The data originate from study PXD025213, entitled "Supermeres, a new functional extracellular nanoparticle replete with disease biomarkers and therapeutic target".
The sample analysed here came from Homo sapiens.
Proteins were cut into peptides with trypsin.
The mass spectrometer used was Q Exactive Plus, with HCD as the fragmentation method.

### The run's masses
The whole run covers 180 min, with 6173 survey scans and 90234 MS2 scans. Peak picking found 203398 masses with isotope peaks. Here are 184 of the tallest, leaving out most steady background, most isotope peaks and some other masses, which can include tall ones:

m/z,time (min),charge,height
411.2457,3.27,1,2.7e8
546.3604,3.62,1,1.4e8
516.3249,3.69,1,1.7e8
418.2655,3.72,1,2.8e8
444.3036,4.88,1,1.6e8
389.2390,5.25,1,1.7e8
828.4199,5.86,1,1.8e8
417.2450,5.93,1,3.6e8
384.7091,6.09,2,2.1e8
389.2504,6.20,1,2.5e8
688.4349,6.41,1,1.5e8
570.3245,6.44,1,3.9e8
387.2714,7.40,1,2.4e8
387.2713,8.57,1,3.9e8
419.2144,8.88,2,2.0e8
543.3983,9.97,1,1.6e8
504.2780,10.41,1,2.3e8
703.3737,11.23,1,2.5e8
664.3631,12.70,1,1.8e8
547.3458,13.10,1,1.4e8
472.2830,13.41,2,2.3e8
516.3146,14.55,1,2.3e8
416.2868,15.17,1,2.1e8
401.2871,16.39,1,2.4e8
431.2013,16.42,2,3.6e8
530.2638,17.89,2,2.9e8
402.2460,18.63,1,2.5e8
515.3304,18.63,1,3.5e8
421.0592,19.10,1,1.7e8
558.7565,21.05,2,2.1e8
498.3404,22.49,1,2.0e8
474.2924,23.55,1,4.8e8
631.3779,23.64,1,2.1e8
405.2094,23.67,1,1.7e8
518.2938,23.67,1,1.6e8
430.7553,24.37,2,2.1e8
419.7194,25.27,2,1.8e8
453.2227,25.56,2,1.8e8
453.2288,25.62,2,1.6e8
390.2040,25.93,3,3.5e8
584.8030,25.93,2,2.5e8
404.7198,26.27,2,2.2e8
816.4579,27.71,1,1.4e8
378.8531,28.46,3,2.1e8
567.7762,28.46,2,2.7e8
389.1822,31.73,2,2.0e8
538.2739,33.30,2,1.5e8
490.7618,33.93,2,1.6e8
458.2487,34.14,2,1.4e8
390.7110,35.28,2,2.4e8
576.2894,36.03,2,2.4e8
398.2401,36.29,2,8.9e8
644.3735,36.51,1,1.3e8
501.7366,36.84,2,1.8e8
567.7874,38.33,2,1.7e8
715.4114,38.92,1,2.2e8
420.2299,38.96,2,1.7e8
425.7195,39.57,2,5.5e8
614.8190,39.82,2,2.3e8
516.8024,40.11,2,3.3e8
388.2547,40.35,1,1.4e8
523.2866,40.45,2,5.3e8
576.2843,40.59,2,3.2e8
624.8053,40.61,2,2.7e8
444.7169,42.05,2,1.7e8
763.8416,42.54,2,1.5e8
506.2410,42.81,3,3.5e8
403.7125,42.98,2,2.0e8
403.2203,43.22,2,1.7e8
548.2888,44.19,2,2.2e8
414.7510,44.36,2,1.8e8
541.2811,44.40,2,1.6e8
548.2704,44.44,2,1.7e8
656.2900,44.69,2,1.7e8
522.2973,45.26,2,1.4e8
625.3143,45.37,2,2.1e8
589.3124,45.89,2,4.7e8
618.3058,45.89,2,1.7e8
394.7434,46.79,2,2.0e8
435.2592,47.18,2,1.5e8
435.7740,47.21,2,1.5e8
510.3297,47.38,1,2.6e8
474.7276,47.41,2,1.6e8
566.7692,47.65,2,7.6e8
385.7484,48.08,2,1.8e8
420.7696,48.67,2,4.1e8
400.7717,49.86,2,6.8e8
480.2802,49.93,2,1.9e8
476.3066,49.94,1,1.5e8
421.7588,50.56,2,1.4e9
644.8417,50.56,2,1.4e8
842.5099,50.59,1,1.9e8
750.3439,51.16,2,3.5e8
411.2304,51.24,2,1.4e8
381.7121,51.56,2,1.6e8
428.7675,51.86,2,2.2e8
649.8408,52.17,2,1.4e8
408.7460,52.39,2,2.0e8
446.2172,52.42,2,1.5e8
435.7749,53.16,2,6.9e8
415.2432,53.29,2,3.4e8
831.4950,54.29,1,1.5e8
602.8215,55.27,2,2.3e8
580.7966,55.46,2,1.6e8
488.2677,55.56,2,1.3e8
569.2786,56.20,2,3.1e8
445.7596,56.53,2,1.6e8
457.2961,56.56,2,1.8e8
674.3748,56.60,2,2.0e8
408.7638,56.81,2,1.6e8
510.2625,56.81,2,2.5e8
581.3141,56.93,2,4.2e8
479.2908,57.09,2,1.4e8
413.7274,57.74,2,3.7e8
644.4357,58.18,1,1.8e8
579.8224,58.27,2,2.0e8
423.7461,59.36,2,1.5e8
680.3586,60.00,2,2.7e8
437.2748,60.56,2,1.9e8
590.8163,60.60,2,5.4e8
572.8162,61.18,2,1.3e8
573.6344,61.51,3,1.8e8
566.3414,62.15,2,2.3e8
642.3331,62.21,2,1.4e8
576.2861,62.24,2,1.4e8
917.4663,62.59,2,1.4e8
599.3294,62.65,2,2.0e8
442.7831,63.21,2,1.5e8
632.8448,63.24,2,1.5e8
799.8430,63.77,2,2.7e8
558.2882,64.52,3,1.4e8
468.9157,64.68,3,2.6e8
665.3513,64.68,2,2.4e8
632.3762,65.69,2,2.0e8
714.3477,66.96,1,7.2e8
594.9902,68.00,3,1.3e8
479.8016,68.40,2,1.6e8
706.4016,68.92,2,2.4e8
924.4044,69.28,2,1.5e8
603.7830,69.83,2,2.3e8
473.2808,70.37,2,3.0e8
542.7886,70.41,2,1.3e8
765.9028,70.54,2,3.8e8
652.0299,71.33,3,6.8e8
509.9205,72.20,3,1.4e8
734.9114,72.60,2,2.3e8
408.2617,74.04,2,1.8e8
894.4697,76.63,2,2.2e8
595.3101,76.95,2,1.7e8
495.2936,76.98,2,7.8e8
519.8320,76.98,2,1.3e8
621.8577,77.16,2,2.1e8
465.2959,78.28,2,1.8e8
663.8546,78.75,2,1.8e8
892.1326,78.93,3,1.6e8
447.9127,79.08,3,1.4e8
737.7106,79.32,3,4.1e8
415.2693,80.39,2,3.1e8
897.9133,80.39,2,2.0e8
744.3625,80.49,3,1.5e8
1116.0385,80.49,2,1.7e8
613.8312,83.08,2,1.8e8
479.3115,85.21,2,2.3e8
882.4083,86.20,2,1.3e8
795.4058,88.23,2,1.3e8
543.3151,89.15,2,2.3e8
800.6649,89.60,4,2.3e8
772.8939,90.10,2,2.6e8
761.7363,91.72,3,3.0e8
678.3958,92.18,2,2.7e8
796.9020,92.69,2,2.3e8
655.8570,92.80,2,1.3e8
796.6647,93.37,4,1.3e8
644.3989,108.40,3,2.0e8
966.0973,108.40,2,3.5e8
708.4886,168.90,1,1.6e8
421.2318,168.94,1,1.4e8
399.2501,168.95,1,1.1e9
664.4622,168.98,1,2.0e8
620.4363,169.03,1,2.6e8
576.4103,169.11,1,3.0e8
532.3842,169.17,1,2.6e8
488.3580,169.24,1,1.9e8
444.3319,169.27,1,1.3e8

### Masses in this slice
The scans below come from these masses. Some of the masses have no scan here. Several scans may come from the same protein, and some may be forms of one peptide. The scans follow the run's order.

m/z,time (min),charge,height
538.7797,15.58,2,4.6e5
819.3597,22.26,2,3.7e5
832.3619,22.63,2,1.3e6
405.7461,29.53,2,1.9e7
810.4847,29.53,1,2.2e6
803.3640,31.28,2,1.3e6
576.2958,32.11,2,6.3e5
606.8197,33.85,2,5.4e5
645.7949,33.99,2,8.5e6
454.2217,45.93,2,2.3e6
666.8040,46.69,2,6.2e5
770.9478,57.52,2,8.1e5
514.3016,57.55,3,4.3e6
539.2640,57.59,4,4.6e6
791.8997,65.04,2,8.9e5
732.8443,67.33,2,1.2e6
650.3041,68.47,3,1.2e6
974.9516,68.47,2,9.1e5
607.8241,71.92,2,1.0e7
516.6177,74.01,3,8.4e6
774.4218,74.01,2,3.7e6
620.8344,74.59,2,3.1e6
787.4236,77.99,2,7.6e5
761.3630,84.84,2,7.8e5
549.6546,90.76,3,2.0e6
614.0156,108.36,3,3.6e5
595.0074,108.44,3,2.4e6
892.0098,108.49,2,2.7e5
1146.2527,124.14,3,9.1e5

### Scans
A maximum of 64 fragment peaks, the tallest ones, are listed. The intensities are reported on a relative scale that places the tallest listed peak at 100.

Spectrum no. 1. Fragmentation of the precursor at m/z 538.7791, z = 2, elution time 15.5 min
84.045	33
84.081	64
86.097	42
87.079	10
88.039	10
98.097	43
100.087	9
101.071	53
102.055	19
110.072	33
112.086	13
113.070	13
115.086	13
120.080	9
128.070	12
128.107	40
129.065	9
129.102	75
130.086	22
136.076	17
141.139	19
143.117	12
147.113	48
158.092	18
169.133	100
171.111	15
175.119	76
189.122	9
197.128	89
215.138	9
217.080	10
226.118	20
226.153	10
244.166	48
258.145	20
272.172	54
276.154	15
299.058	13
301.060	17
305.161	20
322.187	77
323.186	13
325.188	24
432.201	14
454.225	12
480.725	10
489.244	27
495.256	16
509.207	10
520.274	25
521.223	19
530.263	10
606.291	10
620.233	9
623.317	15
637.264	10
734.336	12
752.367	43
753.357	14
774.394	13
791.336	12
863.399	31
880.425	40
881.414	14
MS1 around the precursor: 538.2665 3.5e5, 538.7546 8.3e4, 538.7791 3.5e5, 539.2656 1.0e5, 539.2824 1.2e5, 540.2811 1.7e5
Best candidate: [Delta:H(2)C(2)]-VAQEQGGHPK
P(correct): 70%
Could also be: something else (30%)
Source protein: Myosin-14 (MYH14, Q7Z406), if the peptide is right
Peak labels: 147.11: y1; 244.17: y2; 752.37: y7; 880.43: y8; 197.13: b2; 325.19: b3; 454.23: b4; 129.10: y1-H2O; 130.09: y1-NH3; 226.15: y2-H2O; 863.40: y8-NH3; 432.20: y8-NH3++; 98.10: a1; 169.13: a2; 530.26: p-NH3++; 84.05: imm E-H2O; 84.08: imm K-NH3; 101.07: imm Q; 102.06: imm E; 110.07: imm H

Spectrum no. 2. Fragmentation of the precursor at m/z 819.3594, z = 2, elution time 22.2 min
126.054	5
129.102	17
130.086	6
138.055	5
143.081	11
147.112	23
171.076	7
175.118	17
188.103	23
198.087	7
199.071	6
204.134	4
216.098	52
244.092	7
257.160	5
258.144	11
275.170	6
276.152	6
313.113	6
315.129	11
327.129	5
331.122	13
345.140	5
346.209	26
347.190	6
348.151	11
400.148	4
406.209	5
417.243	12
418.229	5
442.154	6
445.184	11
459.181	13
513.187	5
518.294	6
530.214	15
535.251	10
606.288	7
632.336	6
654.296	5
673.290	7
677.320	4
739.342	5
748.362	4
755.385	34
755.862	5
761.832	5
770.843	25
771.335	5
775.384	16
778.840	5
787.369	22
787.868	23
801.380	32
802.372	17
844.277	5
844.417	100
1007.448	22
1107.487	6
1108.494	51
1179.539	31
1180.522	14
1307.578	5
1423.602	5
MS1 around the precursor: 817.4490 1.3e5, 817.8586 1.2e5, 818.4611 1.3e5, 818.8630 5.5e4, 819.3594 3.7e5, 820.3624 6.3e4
Best candidate: NTDQATM[Dioxidation]PDNTAAQK
P(correct): 90%
Source protein: Myosin-14 (MYH14, Q7Z406)
Peak labels: 147.11: y1; 275.17: y2; 346.21: y3; 417.24: y4; 518.29: y5; 632.34: y6; 844.42: y8; 1007.45: y9; 1108.49: y10; 1179.54: y11; 1307.58: y12; 654.30: y12++; 216.10: b2; 331.12: b3; 459.18: b4; 530.21: b5; 129.10: y1-H2O; 130.09: y1-NH3; 257.16: y2-H2O; 258.14: y2-NH3; 198.09: b2-H2O; 199.07: b2-NH3; 313.11: b3-H2O; 442.15: b4-NH3; 513.19: b5-NH3; 188.10: a2; 143.08: internal AA; 244.09: internal DQ; 315.13: internal DQA; 327.13: internal PDN; 345.14: internal TDQ

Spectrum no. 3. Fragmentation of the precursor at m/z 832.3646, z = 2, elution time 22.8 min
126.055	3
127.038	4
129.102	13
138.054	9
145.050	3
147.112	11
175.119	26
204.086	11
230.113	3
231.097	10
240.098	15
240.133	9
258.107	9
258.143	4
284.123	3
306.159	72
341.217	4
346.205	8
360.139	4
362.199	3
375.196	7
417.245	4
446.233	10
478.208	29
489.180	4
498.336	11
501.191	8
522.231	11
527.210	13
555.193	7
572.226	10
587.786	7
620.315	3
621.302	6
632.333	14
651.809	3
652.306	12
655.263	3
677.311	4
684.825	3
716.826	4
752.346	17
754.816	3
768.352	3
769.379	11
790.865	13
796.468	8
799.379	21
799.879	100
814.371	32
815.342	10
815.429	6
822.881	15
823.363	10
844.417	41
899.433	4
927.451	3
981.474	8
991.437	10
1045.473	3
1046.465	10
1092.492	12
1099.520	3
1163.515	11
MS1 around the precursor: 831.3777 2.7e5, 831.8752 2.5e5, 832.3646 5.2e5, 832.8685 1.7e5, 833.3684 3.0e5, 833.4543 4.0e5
Relative to scan 2, this peptide measures about 26.01 Da heavier. The peaks in common include scan 2's y1, y3, y4, y6 and y8.
Best candidate: [Acetyl]-NTDQATM[Oxidation]PDNTAAQK
P(correct): 85%
Could also be: something else (15%)
Source protein: Myosin-14 (MYH14, Q7Z406)
Peak labels: 147.11: y1; 346.21: y3; 417.25: y4; 632.33: y6; 844.42: y8; 991.44: y9; 1092.49: y10; 1163.52: y11; 258.11: b2; 501.19: b4; 572.23: b5; 129.10: y1-H2O; 258.14: y2-NH3; 927.45: y9-CH4SO; 240.10: b2-H2O; 555.19: b5-NH3; 655.26: b6-H2O; 230.11: a2; 823.36: p-H2O++

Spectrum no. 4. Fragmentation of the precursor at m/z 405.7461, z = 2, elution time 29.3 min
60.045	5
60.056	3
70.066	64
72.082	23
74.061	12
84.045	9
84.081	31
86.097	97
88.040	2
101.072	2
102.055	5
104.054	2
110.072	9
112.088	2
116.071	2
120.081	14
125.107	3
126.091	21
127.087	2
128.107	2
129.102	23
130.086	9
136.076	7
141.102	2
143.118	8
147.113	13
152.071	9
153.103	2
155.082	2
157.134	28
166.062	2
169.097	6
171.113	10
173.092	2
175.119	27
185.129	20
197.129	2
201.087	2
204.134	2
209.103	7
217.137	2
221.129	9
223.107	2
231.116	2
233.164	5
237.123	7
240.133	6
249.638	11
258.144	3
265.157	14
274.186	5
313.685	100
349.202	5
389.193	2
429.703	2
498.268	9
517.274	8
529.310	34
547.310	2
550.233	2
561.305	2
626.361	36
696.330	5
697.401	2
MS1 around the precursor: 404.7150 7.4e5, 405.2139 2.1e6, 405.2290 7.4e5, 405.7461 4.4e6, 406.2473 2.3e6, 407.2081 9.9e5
Best candidate: IAKFFGK
P(correct): 90%
Source protein: Heat shock protein 105 kDa (HSPH1, Q92598)
Peak labels: 147.11: y1; 204.13: y2; 498.27: y4; 249.64: y4++; 626.36: y5; 313.69: y5++; 697.40: y6; 349.20: y6++; 185.13: b2; 129.10: y1-H2O; 130.09: y1-NH3; 157.13: a2; 84.08: imm K-NH3; 86.10: imm L/I; 120.08: imm F

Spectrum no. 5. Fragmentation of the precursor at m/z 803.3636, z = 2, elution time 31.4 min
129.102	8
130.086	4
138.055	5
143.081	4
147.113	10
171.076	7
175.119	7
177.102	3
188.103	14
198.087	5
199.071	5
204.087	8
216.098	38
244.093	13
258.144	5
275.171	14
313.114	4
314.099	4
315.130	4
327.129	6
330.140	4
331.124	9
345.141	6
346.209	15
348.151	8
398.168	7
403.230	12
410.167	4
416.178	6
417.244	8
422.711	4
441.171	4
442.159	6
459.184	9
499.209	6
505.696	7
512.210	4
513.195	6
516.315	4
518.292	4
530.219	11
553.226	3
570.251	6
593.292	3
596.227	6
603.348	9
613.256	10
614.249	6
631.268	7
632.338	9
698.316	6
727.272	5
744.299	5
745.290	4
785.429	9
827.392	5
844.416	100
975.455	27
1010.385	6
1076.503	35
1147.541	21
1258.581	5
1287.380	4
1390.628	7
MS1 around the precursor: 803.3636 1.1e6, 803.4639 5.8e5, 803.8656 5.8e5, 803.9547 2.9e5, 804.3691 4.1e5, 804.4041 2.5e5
Relative to scan 2, the neutral mass is about 31.99 Da lighter. The peaks in common include scan 2's b5, y1, y2, y3, y4, y5, y6 and y8. Shifted by that mass: scan 2's y9 to 975.46, y10 to 1076.50, y11 to 1147.54.
Best candidate: NTDQATMPDNTAAQK
P(correct): 99%
Source protein: Myosin-14 (MYH14, Q7Z406)
Peak labels: 147.11: y1; 275.17: y2; 346.21: y3; 417.24: y4; 518.29: y5; 632.34: y6; 844.42: y8; 422.71: y8++; 975.46: y9; 1076.50: y10; 1147.54: y11; 1390.63: y13; 216.10: b2; 331.12: b3; 459.18: b4; 530.22: b5; 631.27: b6; 129.10: y1-H2O; 130.09: y1-NH3; 258.14: y2-NH3; 827.39: y8-NH3; 1258.58: y12-NH3; 198.09: b2-H2O; 199.07: b2-NH3; 313.11: b3-H2O; 314.10: b3-NH3; 441.17: b4-H2O; 442.16: b4-NH3; 512.21: b5-H2O; 513.20: b5-NH3; 613.26: b6-H2O; 744.30: b7-H2O; 188.10: a2; 143.08: internal AA; 244.09: internal DQ; 315.13: internal DQA; 327.13: internal PDN; 345.14: internal TDQ; 416.18: internal TDQA; 570.25: internal PDNTAA

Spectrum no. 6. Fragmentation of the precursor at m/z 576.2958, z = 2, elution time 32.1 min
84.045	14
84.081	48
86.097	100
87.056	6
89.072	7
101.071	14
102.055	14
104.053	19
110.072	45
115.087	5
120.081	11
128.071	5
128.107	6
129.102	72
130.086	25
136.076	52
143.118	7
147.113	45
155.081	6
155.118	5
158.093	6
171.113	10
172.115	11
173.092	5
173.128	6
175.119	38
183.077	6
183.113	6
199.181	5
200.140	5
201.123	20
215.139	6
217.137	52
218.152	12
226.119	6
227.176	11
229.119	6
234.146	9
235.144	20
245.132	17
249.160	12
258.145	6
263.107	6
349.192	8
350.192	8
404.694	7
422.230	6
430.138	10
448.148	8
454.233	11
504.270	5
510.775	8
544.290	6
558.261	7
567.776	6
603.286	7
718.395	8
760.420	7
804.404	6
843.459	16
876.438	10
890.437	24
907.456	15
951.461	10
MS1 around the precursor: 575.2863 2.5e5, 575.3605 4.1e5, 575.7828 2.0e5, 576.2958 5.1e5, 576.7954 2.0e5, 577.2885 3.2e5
Best candidate: MIM[Oxidation]QDKLEK
P(correct): 99%
Source protein: Heat shock protein 105 kDa (HSPH1, Q92598) (or a close relative)
Peak labels: 147.11: y1; 760.42: y6; 907.46: y7; 454.23: y7++; 510.78: y8++; 245.13: b2; 876.44: b7; 129.10: y1-H2O; 130.09: y1-NH3; 258.15: y2-H2O; 843.46: y7-CH4SO; 890.44: y7-NH3; 422.23: y7-CH4SO++; 217.14: a2; 567.78: p-NH3++; 84.05: imm E-H2O; 84.08: imm K-NH3; 86.10: imm L/I; 101.07: imm Q; 102.06: imm E; 104.05: imm M

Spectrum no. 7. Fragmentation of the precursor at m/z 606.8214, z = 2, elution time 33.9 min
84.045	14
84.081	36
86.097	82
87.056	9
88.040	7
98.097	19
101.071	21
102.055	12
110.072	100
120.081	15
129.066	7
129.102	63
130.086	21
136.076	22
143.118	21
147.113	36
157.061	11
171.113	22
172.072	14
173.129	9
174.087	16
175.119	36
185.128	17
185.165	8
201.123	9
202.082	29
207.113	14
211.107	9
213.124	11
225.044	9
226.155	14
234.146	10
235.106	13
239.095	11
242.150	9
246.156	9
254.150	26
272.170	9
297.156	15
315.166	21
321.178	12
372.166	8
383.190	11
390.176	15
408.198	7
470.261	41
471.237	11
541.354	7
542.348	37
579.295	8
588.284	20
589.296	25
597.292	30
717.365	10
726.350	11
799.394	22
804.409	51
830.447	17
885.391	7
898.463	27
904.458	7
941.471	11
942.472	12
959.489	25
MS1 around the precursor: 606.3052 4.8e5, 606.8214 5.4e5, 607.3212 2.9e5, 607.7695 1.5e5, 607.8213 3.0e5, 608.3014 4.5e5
Best candidate: [Delta:H(2)C(2)]-VQELQQQSAR
P(correct): 85%
Could also be: something else (15%)
Source protein: Myosin-14 (MYH14, Q7Z406)
Peak labels: 175.12: y1; 246.16: y2; 717.37: y6; 830.45: y7; 959.49: y8; 254.15: b2; 383.19: b3; 941.47: y8-H2O; 942.47: y8-NH3; 471.24: y8-H2O++; 98.10: a1; 226.16: a2; 84.05: imm E-H2O; 86.10: imm L/I; 101.07: imm Q; 102.06: imm E

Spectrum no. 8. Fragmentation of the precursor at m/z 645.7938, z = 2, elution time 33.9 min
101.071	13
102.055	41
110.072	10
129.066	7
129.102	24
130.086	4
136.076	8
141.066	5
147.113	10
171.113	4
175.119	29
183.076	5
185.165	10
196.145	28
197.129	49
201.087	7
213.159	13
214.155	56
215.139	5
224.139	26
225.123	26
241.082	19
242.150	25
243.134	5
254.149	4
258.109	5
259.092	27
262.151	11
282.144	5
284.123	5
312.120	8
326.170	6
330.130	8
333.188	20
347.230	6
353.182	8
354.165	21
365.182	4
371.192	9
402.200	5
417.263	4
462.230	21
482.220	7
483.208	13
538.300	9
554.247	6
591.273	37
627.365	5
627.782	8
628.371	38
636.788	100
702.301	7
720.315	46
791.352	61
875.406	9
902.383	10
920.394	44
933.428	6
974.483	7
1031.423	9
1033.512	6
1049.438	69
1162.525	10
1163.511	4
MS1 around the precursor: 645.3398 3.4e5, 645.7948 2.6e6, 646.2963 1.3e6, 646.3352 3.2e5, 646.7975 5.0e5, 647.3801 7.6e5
Best candidate: QLEEAEEEASR
P(correct): 99%
Source protein: Myosin-14 (MYH14, Q7Z406)
Peak labels: 175.12: y1; 262.15: y2; 333.19: y3; 462.23: y4; 591.27: y5; 720.32: y6; 791.35: y7; 920.39: y8; 1049.44: y9; 1162.53: y10; 242.15: b2; 371.19: b3; 702.30: y6-H2O; 902.38: y8-H2O; 1031.42: y9-H2O; 224.14: b2-H2O; 225.12: b2-NH3; 353.18: b3-H2O; 354.17: b3-NH3; 482.22: b4-H2O; 483.21: b4-NH3; 554.25: b5-NH3; 101.07: a1; 214.16: a2; 636.79: p-H2O++; 183.08: internal EA-H2O; 201.09: internal EA; 215.14: internal LE-CO; 241.08: internal EE-H2O; 243.13: internal LE; 259.09: internal EE; 312.12: internal EEA-H2O; 330.13: internal EEA; 102.06: imm E

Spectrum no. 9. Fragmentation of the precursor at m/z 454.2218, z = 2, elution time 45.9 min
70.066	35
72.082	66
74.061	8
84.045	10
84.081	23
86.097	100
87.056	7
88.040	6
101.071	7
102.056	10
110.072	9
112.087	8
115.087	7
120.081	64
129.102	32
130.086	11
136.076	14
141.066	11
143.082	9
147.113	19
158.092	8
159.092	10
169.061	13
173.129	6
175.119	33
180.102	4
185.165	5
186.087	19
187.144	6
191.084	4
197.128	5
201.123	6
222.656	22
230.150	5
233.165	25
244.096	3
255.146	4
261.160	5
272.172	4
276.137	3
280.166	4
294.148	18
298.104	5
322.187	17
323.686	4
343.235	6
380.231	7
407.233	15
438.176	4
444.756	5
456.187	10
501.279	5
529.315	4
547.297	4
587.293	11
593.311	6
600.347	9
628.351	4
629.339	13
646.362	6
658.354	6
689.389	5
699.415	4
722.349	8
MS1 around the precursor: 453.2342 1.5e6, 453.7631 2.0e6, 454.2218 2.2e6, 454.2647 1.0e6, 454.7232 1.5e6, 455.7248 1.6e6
Best candidate: ANEWLM[Oxidation]K
P(correct): 99%
Source protein: Myosin-14 (MYH14, Q7Z406)
Peak labels: 147.11: y1; 294.15: y2; 407.23: y3; 593.31: y4; 722.35: y5; 186.09: b2; 129.10: y1-H2O; 130.09: y1-NH3; 230.15: y2-CH4SO; 276.14: y2-H2O; 343.24: y3-CH4SO; 529.32: y4-CH4SO; 658.35: y5-CH4SO; 169.06: b2-NH3; 298.10: b3-NH3; 158.09: a2; 84.05: imm E-H2O; 84.08: imm K-NH3; 86.10: imm L/I; 87.06: imm N; 102.06: imm E; 159.09: imm W

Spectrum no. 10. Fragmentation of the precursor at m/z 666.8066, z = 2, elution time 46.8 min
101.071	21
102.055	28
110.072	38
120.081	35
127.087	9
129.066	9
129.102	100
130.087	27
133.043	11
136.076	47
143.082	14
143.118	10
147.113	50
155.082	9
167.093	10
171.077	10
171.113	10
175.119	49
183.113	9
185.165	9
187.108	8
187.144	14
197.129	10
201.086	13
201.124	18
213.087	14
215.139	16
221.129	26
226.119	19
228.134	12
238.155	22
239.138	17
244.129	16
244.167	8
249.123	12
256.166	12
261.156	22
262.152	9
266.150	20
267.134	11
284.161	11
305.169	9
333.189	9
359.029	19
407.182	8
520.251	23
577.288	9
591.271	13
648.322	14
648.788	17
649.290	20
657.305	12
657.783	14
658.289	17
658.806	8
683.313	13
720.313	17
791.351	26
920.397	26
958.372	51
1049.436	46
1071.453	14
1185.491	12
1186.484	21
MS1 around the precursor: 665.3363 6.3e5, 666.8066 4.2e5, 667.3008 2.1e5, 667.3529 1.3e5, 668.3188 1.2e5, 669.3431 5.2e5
Relative to scan 8, the neutral mass is about 42.03 Da heavier. The peaks in common include that scan's y1, y2, y3, y5, y6, y7, y8 and y9.
Best candidate: [Acetyl]-QLEEAEEEASR
P(correct): 75%
Could also be: something else (25%)
Source protein: Myosin-14 (MYH14, Q7Z406), if the peptide is right
Peak labels: 175.12: y1; 262.15: y2; 333.19: y3; 591.27: y5; 720.31: y6; 791.35: y7; 920.40: y8; 1049.44: y9; 171.08: b1; 284.16: b2; 1071.45: b9; 266.15: b2-H2O; 267.13: b2-NH3; 143.08: a1; 256.17: a2; 657.78: p-H2O++; 658.29: p-NH3++; 101.07: imm Q; 102.06: imm E

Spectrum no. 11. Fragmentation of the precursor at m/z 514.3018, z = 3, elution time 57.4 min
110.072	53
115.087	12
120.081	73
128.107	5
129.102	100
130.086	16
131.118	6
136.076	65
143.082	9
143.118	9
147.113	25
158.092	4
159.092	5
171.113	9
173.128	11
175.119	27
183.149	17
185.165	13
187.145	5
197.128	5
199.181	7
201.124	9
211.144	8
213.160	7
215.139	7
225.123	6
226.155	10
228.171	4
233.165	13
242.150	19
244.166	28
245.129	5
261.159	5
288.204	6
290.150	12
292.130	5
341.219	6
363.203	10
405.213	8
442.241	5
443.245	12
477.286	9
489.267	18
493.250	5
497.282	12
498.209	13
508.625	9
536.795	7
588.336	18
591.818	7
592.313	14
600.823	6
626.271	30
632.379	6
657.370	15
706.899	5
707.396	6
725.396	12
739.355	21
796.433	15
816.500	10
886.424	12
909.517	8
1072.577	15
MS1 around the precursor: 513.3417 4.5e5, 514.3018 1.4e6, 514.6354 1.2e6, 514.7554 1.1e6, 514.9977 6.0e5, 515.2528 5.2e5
Best candidate: KVIQYLAHVASSPK
P(correct): 99%
Source protein: Myosin-14 (MYH14, Q7Z406)
Peak labels: 147.11: y1; 244.17: y2; 489.27: y5; 588.34: y6; 725.40: y7; 363.20: y7++; 796.43: y8; 909.52: y9; 1072.58: y10; 536.80: y10++; 600.82: y11++; 657.37: y12++; 706.90: y13++; 228.17: b2; 632.38: b5; 816.50: b7; 477.29: b8++; 129.10: y1-H2O; 130.09: y1-NH3; 591.82: y11-H2O++; 592.31: y11-NH3++; 211.14: b2-NH3; 226.16: b4-H2O++; 508.63: p-NH3+++; 143.12: internal VA-CO; 171.11: internal VA; 185.17: internal VI-CO; 213.16: internal VI; 242.15: internal IQ; 292.13: internal QY; 341.22: internal VIQ; 405.21: internal IQY; 110.07: imm H; 136.08: imm Y; 707.40: y13++ M+1

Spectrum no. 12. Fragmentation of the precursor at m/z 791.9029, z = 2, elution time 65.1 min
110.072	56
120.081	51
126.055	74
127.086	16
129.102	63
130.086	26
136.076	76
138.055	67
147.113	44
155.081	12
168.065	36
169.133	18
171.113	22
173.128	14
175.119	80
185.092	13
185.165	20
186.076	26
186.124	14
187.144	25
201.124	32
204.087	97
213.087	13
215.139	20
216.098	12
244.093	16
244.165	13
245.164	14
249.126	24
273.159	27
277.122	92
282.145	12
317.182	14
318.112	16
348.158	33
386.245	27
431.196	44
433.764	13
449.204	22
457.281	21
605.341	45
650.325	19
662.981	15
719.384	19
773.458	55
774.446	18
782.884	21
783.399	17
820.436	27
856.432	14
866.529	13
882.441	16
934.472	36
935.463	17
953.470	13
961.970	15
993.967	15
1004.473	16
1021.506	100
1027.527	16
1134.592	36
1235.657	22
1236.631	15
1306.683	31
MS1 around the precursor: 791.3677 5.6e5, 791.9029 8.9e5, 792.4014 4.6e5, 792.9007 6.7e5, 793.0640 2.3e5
Best candidate: LM[Dioxidation]ATLSNTNPSFVR
P(correct): 90%
Source protein: Myosin-14 (MYH14, Q7Z406)
Peak labels: 175.12: y1; 605.34: y5; 719.38: y6; 820.44: y7; 934.47: y8; 1021.51: y9; 1134.59: y10; 1306.68: y12; 277.12: b2; 348.16: b3; 449.20: b4; 1004.47: y9-NH3; 431.20: b4-H2O; 249.13: a2; 782.88: p-H2O++; 120.08: imm F

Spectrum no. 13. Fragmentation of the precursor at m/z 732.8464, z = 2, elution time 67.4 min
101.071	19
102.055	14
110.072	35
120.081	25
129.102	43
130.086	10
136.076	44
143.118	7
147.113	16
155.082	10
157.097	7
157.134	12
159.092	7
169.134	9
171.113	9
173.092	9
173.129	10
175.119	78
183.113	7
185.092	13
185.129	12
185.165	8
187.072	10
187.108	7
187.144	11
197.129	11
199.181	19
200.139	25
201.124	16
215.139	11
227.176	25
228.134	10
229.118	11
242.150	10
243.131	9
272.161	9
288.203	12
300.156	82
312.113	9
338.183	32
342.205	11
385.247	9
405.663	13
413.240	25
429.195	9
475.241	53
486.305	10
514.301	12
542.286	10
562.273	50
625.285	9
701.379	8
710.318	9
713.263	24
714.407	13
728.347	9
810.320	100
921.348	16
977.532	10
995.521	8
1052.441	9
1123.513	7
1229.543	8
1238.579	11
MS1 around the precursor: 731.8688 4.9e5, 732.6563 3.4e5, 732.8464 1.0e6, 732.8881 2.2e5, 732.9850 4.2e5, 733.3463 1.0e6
Best candidate: ADLLLEPC[Trioxidation]SHYR
P(correct): 90%
Source protein: Myosin-14 (MYH14, Q7Z406)
Peak labels: 175.12: y1; 338.18: y2; 475.24: y3; 562.27: y4; 713.26: y5; 810.32: y6; 405.66: y6++; 1052.44: y8; 187.07: b2; 300.16: b3; 413.24: b4; 921.35: y7-H2O; 272.16: a3; 385.25: a4; 199.18: internal LL-CO; 201.12: internal DL-CO; 227.18: internal LL; 229.12: internal DL; 342.21: internal DLL; 102.06: imm E; 110.07: imm H; 136.08: imm Y

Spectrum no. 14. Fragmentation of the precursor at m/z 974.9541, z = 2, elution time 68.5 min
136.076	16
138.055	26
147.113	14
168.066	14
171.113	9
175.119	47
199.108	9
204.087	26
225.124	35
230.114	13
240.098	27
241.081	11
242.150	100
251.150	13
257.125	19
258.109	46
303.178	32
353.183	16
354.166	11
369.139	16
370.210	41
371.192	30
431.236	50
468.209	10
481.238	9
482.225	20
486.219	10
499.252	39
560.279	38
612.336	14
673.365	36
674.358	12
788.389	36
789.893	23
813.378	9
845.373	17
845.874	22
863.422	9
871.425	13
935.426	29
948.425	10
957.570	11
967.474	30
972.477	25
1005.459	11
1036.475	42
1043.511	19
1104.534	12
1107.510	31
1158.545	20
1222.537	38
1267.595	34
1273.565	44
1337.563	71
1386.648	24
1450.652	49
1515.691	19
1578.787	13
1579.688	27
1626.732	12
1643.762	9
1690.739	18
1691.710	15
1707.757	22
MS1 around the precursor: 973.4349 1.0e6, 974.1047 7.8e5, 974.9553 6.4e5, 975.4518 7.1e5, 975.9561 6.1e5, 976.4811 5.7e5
Best candidate: LQQELDDATM[Oxidation]DLEQQR
P(correct): 99%
Source protein: Myosin-14 (MYH14, Q7Z406)
Peak labels: 175.12: y1; 303.18: y2; 431.24: y3; 560.28: y4; 673.37: y5; 788.39: y6; 935.43: y7; 1036.48: y8; 1107.51: y9; 1222.54: y10; 1337.56: y11; 1450.65: y12; 1579.69: y13; 1707.76: y14; 242.15: b2; 370.21: b3; 499.25: b4; 612.34: b5; 871.43: y7-CH4SO; 972.48: y8-CH4SO; 1043.51: y9-CH4SO; 1158.55: y10-CH4SO; 1273.57: y11-CH4SO; 1386.65: y12-CH4SO; 1515.69: y13-CH4SO; 1643.76: y14-CH4SO; 845.37: y14-H2O++; 225.12: b2-NH3; 353.18: b3-NH3; 481.24: b4-H2O; 482.23: b4-NH3; 230.11: internal QE-CO; 240.10: internal QE-H2O; 257.13: internal QQ; 258.11: internal QE; 371.19: internal QEL; 486.22: internal QELD; 845.87: y14-H2O++ M+1

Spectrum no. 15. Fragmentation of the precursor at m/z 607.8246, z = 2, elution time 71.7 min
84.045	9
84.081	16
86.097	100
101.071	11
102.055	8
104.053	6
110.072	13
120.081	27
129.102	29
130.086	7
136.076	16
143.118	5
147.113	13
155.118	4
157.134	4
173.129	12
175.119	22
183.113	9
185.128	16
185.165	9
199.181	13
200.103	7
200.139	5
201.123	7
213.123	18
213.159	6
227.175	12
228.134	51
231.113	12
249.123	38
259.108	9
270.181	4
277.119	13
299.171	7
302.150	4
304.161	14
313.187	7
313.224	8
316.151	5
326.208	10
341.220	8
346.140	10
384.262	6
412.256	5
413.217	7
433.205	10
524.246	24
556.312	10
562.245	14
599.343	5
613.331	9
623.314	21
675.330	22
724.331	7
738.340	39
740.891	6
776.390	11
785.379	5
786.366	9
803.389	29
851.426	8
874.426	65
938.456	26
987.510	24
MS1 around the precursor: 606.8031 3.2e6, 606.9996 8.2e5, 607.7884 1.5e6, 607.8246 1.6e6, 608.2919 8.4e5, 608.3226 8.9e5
Best candidate: AGVLAQLEEER
P(correct): 99%
Source protein: Myosin-14 (MYH14, Q7Z406)
Peak labels: 175.12: y1; 304.16: y2; 433.21: y3; 562.25: y4; 675.33: y5; 803.39: y6; 874.43: y7; 987.51: y8; 228.13: b3; 341.22: b4; 412.26: b5; 785.38: y6-H2O; 786.37: y6-NH3; 101.07: a2; 200.14: a3; 313.22: a4; 384.26: a5; 157.13: internal LA-CO; 185.13: internal LA; 185.17: internal VL-CO; 200.10: internal AQ; 213.16: internal VL; 270.18: internal GVL; 313.19: internal LAQ; 84.05: imm E-H2O; 86.10: imm L/I; 102.06: imm E
Looks chimeric with: EFSIDVGYER, 2+, precursor 607.79. Ions: 277.12: b2; 524.25: y4; 623.31: y5; 738.34: y6; 851.43: y7; 938.46: y8

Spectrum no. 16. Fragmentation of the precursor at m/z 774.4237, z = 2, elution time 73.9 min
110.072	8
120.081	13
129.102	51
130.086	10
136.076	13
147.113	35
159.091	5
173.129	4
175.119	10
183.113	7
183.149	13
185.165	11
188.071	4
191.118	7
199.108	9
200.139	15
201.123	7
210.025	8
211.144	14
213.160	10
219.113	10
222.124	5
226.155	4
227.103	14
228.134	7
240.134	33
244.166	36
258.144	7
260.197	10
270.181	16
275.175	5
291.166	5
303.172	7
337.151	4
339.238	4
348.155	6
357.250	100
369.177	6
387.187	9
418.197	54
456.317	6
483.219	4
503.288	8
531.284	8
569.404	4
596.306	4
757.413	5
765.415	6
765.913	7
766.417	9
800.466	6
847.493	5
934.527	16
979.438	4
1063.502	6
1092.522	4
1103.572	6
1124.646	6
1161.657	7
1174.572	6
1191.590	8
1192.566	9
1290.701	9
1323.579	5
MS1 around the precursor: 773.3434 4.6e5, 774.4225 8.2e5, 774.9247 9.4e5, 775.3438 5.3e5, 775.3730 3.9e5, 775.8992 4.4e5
Best candidate: EKENLSYDLVPLK
P(correct): 99%
Source protein: Heat shock protein 105 kDa (HSPH1, Q92598)
Peak labels: 147.11: y1; 260.20: y2; 357.25: y3; 456.32: y4; 569.40: y5; 847.49: y7; 934.53: y8; 1161.66: y10; 1290.70: y11; 258.14: b2; 387.19: b3; 979.44: b8; 1092.52: b9; 1191.59: b10; 129.10: y1-H2O; 130.09: y1-NH3; 339.24: y3-H2O; 240.13: b2-H2O; 369.18: b3-H2O; 483.22: b4-H2O; 1174.57: b10-NH3; 765.42: p-H2O++; 765.91: p-NH3++; 173.13: internal LS-CO; 183.11: internal LS-H2O; 183.15: internal PL-CO; 185.17: internal LV-CO; 200.14: internal NL-CO; 201.12: internal LS; 211.14: internal PL; 213.16: internal LV; 228.13: internal NL; 136.08: imm Y; 766.42: p-NH3++ M+1

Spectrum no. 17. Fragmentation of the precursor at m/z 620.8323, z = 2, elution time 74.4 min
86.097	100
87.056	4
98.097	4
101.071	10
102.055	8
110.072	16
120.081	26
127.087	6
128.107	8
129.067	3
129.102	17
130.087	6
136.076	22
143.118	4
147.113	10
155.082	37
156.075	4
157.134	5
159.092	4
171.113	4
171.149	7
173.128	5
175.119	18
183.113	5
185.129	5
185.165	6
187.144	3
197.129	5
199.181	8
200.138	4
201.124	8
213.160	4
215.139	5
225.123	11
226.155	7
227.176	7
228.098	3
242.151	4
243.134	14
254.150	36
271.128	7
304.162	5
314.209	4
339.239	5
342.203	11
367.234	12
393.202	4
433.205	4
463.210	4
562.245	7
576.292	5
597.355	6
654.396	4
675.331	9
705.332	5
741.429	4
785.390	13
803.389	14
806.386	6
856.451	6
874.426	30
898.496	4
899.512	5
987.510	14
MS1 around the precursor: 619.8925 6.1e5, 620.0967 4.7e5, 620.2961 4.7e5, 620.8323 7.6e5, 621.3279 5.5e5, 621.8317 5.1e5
Against scan 15, the neutral mass is about 26.02 Da heavier. Recurring here: scan 15's y1, y2, y3, y4, y5, y6, y7 and y8. Shifted by that mass: scan 15's b3 to 254.15, b4 to 367.23.
Best candidate: [Delta:H(2)C(2)]-AGVLAQLEEER
P(correct): 85%
Could also be: something else (15%)
Source protein: Myosin-14 (MYH14, Q7Z406)
Peak labels: 175.12: y1; 304.16: y2; 433.21: y3; 562.25: y4; 675.33: y5; 803.39: y6; 874.43: y7; 987.51: y8; 155.08: b2; 254.15: b3; 367.23: b4; 127.09: a2; 226.16: a3; 339.24: a4; 157.13: internal LA-CO; 185.13: internal LA; 185.17: internal VL-CO; 213.16: internal VL; 215.14: internal LE-CO; 225.12: internal LE-H2O; 242.15: internal QL; 243.13: internal LE; 86.10: imm L/I; 101.07: imm Q; 102.06: imm E

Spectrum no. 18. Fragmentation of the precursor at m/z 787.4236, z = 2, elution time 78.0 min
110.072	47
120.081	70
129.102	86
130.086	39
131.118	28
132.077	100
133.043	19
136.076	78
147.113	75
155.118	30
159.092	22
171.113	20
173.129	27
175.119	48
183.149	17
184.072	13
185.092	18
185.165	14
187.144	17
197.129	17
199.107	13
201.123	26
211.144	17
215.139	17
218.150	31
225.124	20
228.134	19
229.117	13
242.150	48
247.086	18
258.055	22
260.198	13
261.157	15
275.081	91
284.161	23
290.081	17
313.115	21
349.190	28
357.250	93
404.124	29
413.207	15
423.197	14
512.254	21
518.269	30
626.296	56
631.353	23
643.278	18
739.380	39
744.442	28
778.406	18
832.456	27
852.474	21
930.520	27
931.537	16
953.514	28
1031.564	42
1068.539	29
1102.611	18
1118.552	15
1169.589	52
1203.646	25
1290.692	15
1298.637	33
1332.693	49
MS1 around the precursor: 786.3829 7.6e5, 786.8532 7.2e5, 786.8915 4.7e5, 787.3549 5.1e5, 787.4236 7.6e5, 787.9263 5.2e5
Compared with scan 16, the neutral mass is about 26.00 Da heavier. Recurring here: that scan's y1, y2, y3 and y11.
Best candidate: [Delta:H(2)C(2)]-EKENLSYDLVPLK
P(correct): 65%
Could also be: LQEELSENDKKIK (5%); something else (30%)
Source protein: Heat shock protein 105 kDa (HSPH1, Q92598), if the peptide is right
Peak labels under the best match: 147.11: y1; 260.20: y2; 357.25: y3; 1290.69: y11; 284.16: b2; 413.21: b3; 129.10: y1-H2O; 130.09: y1-NH3; 136.08: imm Y

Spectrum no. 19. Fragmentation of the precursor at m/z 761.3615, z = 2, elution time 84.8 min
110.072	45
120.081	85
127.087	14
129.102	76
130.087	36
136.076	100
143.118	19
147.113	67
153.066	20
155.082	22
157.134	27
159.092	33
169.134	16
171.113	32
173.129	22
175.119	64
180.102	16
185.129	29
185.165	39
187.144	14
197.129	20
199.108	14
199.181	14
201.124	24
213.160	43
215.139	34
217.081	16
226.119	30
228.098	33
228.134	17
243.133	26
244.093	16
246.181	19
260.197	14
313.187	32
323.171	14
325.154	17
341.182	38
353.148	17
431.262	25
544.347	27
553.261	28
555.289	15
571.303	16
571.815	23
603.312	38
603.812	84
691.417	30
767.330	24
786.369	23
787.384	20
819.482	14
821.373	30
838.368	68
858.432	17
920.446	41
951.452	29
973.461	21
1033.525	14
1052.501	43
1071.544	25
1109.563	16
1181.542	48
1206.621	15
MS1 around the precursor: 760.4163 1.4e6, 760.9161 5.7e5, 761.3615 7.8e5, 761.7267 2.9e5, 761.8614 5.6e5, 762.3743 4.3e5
Best candidate: [Acetyl]-AGGIETIANEFSDR
P(correct): 75%
Could also be: something else (25%)
Source protein: Heat shock protein 105 kDa (HSPH1, Q92598), if the peptide is right
Peak labels: 175.12: y1; 767.33: y6; 838.37: y7; 951.45: y8; 1052.50: y9; 1181.54: y10; 228.10: b3; 341.18: b4; 153.07: b2-H2O; 323.17: b4-H2O; 553.26: b6-H2O; 313.19: a4; 228.13: internal GGI; 120.08: imm F

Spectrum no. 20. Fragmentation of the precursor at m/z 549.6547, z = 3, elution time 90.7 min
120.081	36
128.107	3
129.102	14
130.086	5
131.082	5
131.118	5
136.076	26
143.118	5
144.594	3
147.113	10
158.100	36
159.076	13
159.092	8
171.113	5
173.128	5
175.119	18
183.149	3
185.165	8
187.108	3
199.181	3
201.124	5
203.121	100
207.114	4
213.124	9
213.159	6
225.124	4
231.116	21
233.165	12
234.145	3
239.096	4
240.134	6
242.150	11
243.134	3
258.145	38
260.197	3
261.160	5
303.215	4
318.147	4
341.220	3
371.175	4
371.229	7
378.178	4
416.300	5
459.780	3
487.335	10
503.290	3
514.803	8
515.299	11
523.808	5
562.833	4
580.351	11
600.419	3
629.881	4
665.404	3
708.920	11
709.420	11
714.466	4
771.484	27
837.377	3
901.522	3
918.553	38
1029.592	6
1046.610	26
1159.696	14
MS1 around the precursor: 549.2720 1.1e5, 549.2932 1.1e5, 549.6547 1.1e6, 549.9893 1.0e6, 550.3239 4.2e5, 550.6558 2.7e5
Best candidate: MVSAVLQFGNIALKR
P(correct): 99%
Source protein: Myosin-14 (MYH14, Q7Z406)
Peak labels: 175.12: y1; 303.22: y2; 416.30: y3; 487.34: y4; 600.42: y5; 714.47: y6; 771.48: y7; 918.55: y8; 459.78: y8++; 1046.61: y9; 523.81: y9++; 1159.70: y10; 580.35: y10++; 629.88: y11++; 665.40: y12++; 708.92: y13++; 231.12: b2; 318.15: b3; 901.52: y8-NH3; 1029.59: y9-NH3; 515.30: y9-NH3++; 371.18: b4-H2O; 203.12: a2; 131.08: internal SA-CO; 143.12: internal AV-CO; 159.08: internal SA; 171.11: internal AV; 185.17: internal VL-CO; 187.11: internal VS; 213.16: internal VL; 240.13: internal VSA-H2O; 242.15: internal LQ; 258.15: internal VSA; 341.22: internal VLQ; 371.23: internal SAVL; 120.08: imm F; 709.42: y13++ M+1

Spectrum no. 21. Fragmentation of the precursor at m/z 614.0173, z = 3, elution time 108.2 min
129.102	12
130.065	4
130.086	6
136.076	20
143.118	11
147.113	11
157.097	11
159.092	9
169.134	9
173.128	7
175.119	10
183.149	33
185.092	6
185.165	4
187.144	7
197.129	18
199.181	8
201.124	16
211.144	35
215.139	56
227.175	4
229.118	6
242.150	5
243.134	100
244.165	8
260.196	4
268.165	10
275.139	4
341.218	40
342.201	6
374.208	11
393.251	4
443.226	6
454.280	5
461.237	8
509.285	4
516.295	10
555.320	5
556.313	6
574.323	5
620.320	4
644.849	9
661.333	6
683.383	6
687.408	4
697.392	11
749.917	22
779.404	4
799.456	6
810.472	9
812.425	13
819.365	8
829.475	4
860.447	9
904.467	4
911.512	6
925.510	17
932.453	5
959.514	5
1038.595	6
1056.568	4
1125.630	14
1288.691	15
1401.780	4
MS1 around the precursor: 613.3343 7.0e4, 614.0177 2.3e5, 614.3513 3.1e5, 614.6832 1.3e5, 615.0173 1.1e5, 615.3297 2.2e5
Best candidate: IEVPLYSLLEQTH[Carbamidomethyl]LK
P(correct): 90%
Source protein: Heat shock protein 105 kDa (HSPH1, Q92598)
Peak labels: 147.11: y1; 260.20: y2; 454.28: y3; 555.32: y4; 683.38: y5; 812.43: y6; 925.51: y7; 1038.60: y8; 1125.63: y9; 1288.69: y10; 644.85: y10++; 1401.78: y11; 749.92: y12++; 799.46: y13++; 243.13: b2; 342.20: b3; 129.10: y1-H2O; 130.09: y1-NH3; 697.39: b6-H2O; 215.14: a2; 169.13: internal VP-CO; 173.13: internal SL-CO; 183.15: internal PL-CO; 197.13: internal VP; 199.18: internal LL-CO; 201.12: internal SL; 211.14: internal PL; 227.18: internal LL; 229.12: internal EV; 374.21: internal PLY; 461.24: internal PLYS; 574.32: internal PLYSL; 687.41: internal PLYSLL; 136.08: imm Y

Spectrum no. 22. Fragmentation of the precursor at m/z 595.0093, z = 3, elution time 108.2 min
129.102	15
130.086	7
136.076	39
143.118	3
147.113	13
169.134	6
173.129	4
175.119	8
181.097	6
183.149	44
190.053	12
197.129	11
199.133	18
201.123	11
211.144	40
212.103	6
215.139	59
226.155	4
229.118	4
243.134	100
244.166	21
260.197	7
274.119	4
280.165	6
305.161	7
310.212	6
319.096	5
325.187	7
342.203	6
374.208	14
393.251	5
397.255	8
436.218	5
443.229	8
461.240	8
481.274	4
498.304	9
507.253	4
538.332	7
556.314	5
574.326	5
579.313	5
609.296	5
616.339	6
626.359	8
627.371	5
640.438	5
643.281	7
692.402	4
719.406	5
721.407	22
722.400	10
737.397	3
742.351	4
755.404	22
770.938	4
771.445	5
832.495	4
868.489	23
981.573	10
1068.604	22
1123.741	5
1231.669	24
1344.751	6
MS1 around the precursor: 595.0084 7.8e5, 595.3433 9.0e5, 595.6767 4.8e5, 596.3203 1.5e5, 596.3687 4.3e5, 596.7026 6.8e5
Compared with scan 21, this peptide measures about 57.02 Da lighter. The peaks in common include scan 21's b2, b3, y1 and y2. Shifted by that mass: scan 21's y3 to 397.26, y4 to 498.30, y5 to 626.36, y6 to 755.40, y7 to 868.49.
Best candidate: IEVPLYSLLEQTHLK
P(correct): 99%
Source protein: Heat shock protein 105 kDa (HSPH1, Q92598)
Peak labels: 147.11: y1; 260.20: y2; 397.26: y3; 199.13: y3++; 498.30: y4; 626.36: y5; 755.40: y6; 868.49: y7; 981.57: y8; 1068.60: y9; 1231.67: y10; 616.34: y10++; 1344.75: y11; 721.41: y12++; 770.94: y13++; 243.13: b2; 342.20: b3; 129.10: y1-H2O; 130.09: y1-NH3; 481.27: y4-NH3; 737.40: y6-H2O; 215.14: a2; 169.13: internal VP-CO; 173.13: internal SL-CO; 183.15: internal PL-CO; 197.13: internal VP; 201.12: internal SL; 211.14: internal PL; 229.12: internal EV; 310.21: internal VPL; 374.21: internal PLY; 461.24: internal PLYS; 574.33: internal PLYSL; 136.08: imm Y; 771.45: y13++ M+1

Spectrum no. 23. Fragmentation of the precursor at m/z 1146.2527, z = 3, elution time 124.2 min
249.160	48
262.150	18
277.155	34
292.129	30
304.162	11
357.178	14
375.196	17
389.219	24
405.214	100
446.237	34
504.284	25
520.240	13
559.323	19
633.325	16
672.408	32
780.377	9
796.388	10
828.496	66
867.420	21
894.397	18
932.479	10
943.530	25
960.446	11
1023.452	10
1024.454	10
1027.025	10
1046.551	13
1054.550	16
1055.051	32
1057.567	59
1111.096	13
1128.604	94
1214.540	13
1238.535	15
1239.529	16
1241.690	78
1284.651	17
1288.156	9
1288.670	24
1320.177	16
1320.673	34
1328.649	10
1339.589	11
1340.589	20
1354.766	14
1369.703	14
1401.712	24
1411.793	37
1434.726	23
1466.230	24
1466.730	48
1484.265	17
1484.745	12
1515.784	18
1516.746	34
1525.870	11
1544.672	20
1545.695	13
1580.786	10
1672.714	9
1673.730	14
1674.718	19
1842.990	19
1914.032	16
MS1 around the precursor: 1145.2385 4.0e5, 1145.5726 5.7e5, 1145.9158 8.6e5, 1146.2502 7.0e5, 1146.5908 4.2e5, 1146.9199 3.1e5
Best candidate: not identified

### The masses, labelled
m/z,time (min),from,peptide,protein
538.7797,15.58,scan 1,[Delta:H(2)C(2)]-VAQEQGGHPK (uncertain),"MYH14, if the peptide is right"
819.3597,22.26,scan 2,NTDQATM[Dioxidation]PDNTAAQK,MYH14
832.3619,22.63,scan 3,[Acetyl]-NTDQATM[Oxidation]PDNTAAQK,MYH14
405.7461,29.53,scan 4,IAKFFGK,HSPH1
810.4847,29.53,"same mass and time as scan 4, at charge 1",IAKFFGK,HSPH1
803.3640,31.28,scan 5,NTDQATMPDNTAAQK,MYH14
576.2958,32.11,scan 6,MIM[Oxidation]QDKLEK,HSPH1 (or a close relative)
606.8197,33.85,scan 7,[Delta:H(2)C(2)]-VQELQQQSAR,MYH14
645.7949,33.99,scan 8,QLEEAEEEASR,MYH14
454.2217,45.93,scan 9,ANEWLM[Oxidation]K,MYH14
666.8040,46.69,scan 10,[Acetyl]-QLEEAEEEASR (uncertain),"MYH14, if the peptide is right"
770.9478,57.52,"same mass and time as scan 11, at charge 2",KVIQYLAHVASSPK,MYH14
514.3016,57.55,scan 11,KVIQYLAHVASSPK,MYH14
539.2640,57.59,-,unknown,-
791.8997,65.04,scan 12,LM[Dioxidation]ATLSNTNPSFVR,MYH14
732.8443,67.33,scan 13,ADLLLEPC[Trioxidation]SHYR,MYH14
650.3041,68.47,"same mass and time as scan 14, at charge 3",LQQELDDATM[Oxidation]DLEQQR,MYH14
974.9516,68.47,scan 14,LQQELDDATM[Oxidation]DLEQQR,MYH14
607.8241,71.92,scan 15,AGVLAQLEEER,MYH14
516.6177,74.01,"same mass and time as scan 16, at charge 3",EKENLSYDLVPLK,HSPH1
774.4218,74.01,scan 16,EKENLSYDLVPLK,HSPH1
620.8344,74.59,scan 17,[Delta:H(2)C(2)]-AGVLAQLEEER,MYH14
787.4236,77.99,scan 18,[Delta:H(2)C(2)]-EKENLSYDLVPLK (uncertain),"HSPH1, if the peptide is right"
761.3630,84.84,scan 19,[Acetyl]-AGGIETIANEFSDR (uncertain),"HSPH1, if the peptide is right"
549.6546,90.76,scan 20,MVSAVLQFGNIALKR,MYH14
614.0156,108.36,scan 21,IEVPLYSLLEQTH[Carbamidomethyl]LK,HSPH1
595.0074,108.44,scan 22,IEVPLYSLLEQTHLK,HSPH1
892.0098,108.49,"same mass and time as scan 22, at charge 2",IEVPLYSLLEQTHLK,HSPH1
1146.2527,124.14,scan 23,unknown,-

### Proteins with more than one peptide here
- Scans 2, 3, 5, 7, 8, 9, 11, 12, 13, 14, 15, 17 and 20: 10 peptides of Myosin-14 (MYH14, Q7Z406). These scans cover residues 210-223, 317-328, 368-382, 385-399, 607-613, 681-694, 789-799, 881-890, 1442-1457 and 1902-1912 of its 1995 residues. Scans 1 and 10 may belong here too.
- Scans 4, 6, 16, 21 and 22: 4 peptides of Heat shock protein 105 kDa (HSPH1, Q92598). These scans cover residues 83-95, 317-331, 354-360 and 621-629 of its 858 residues. 1 of the peptides could also come from a close relative. Scans 18 and 19 may belong here too.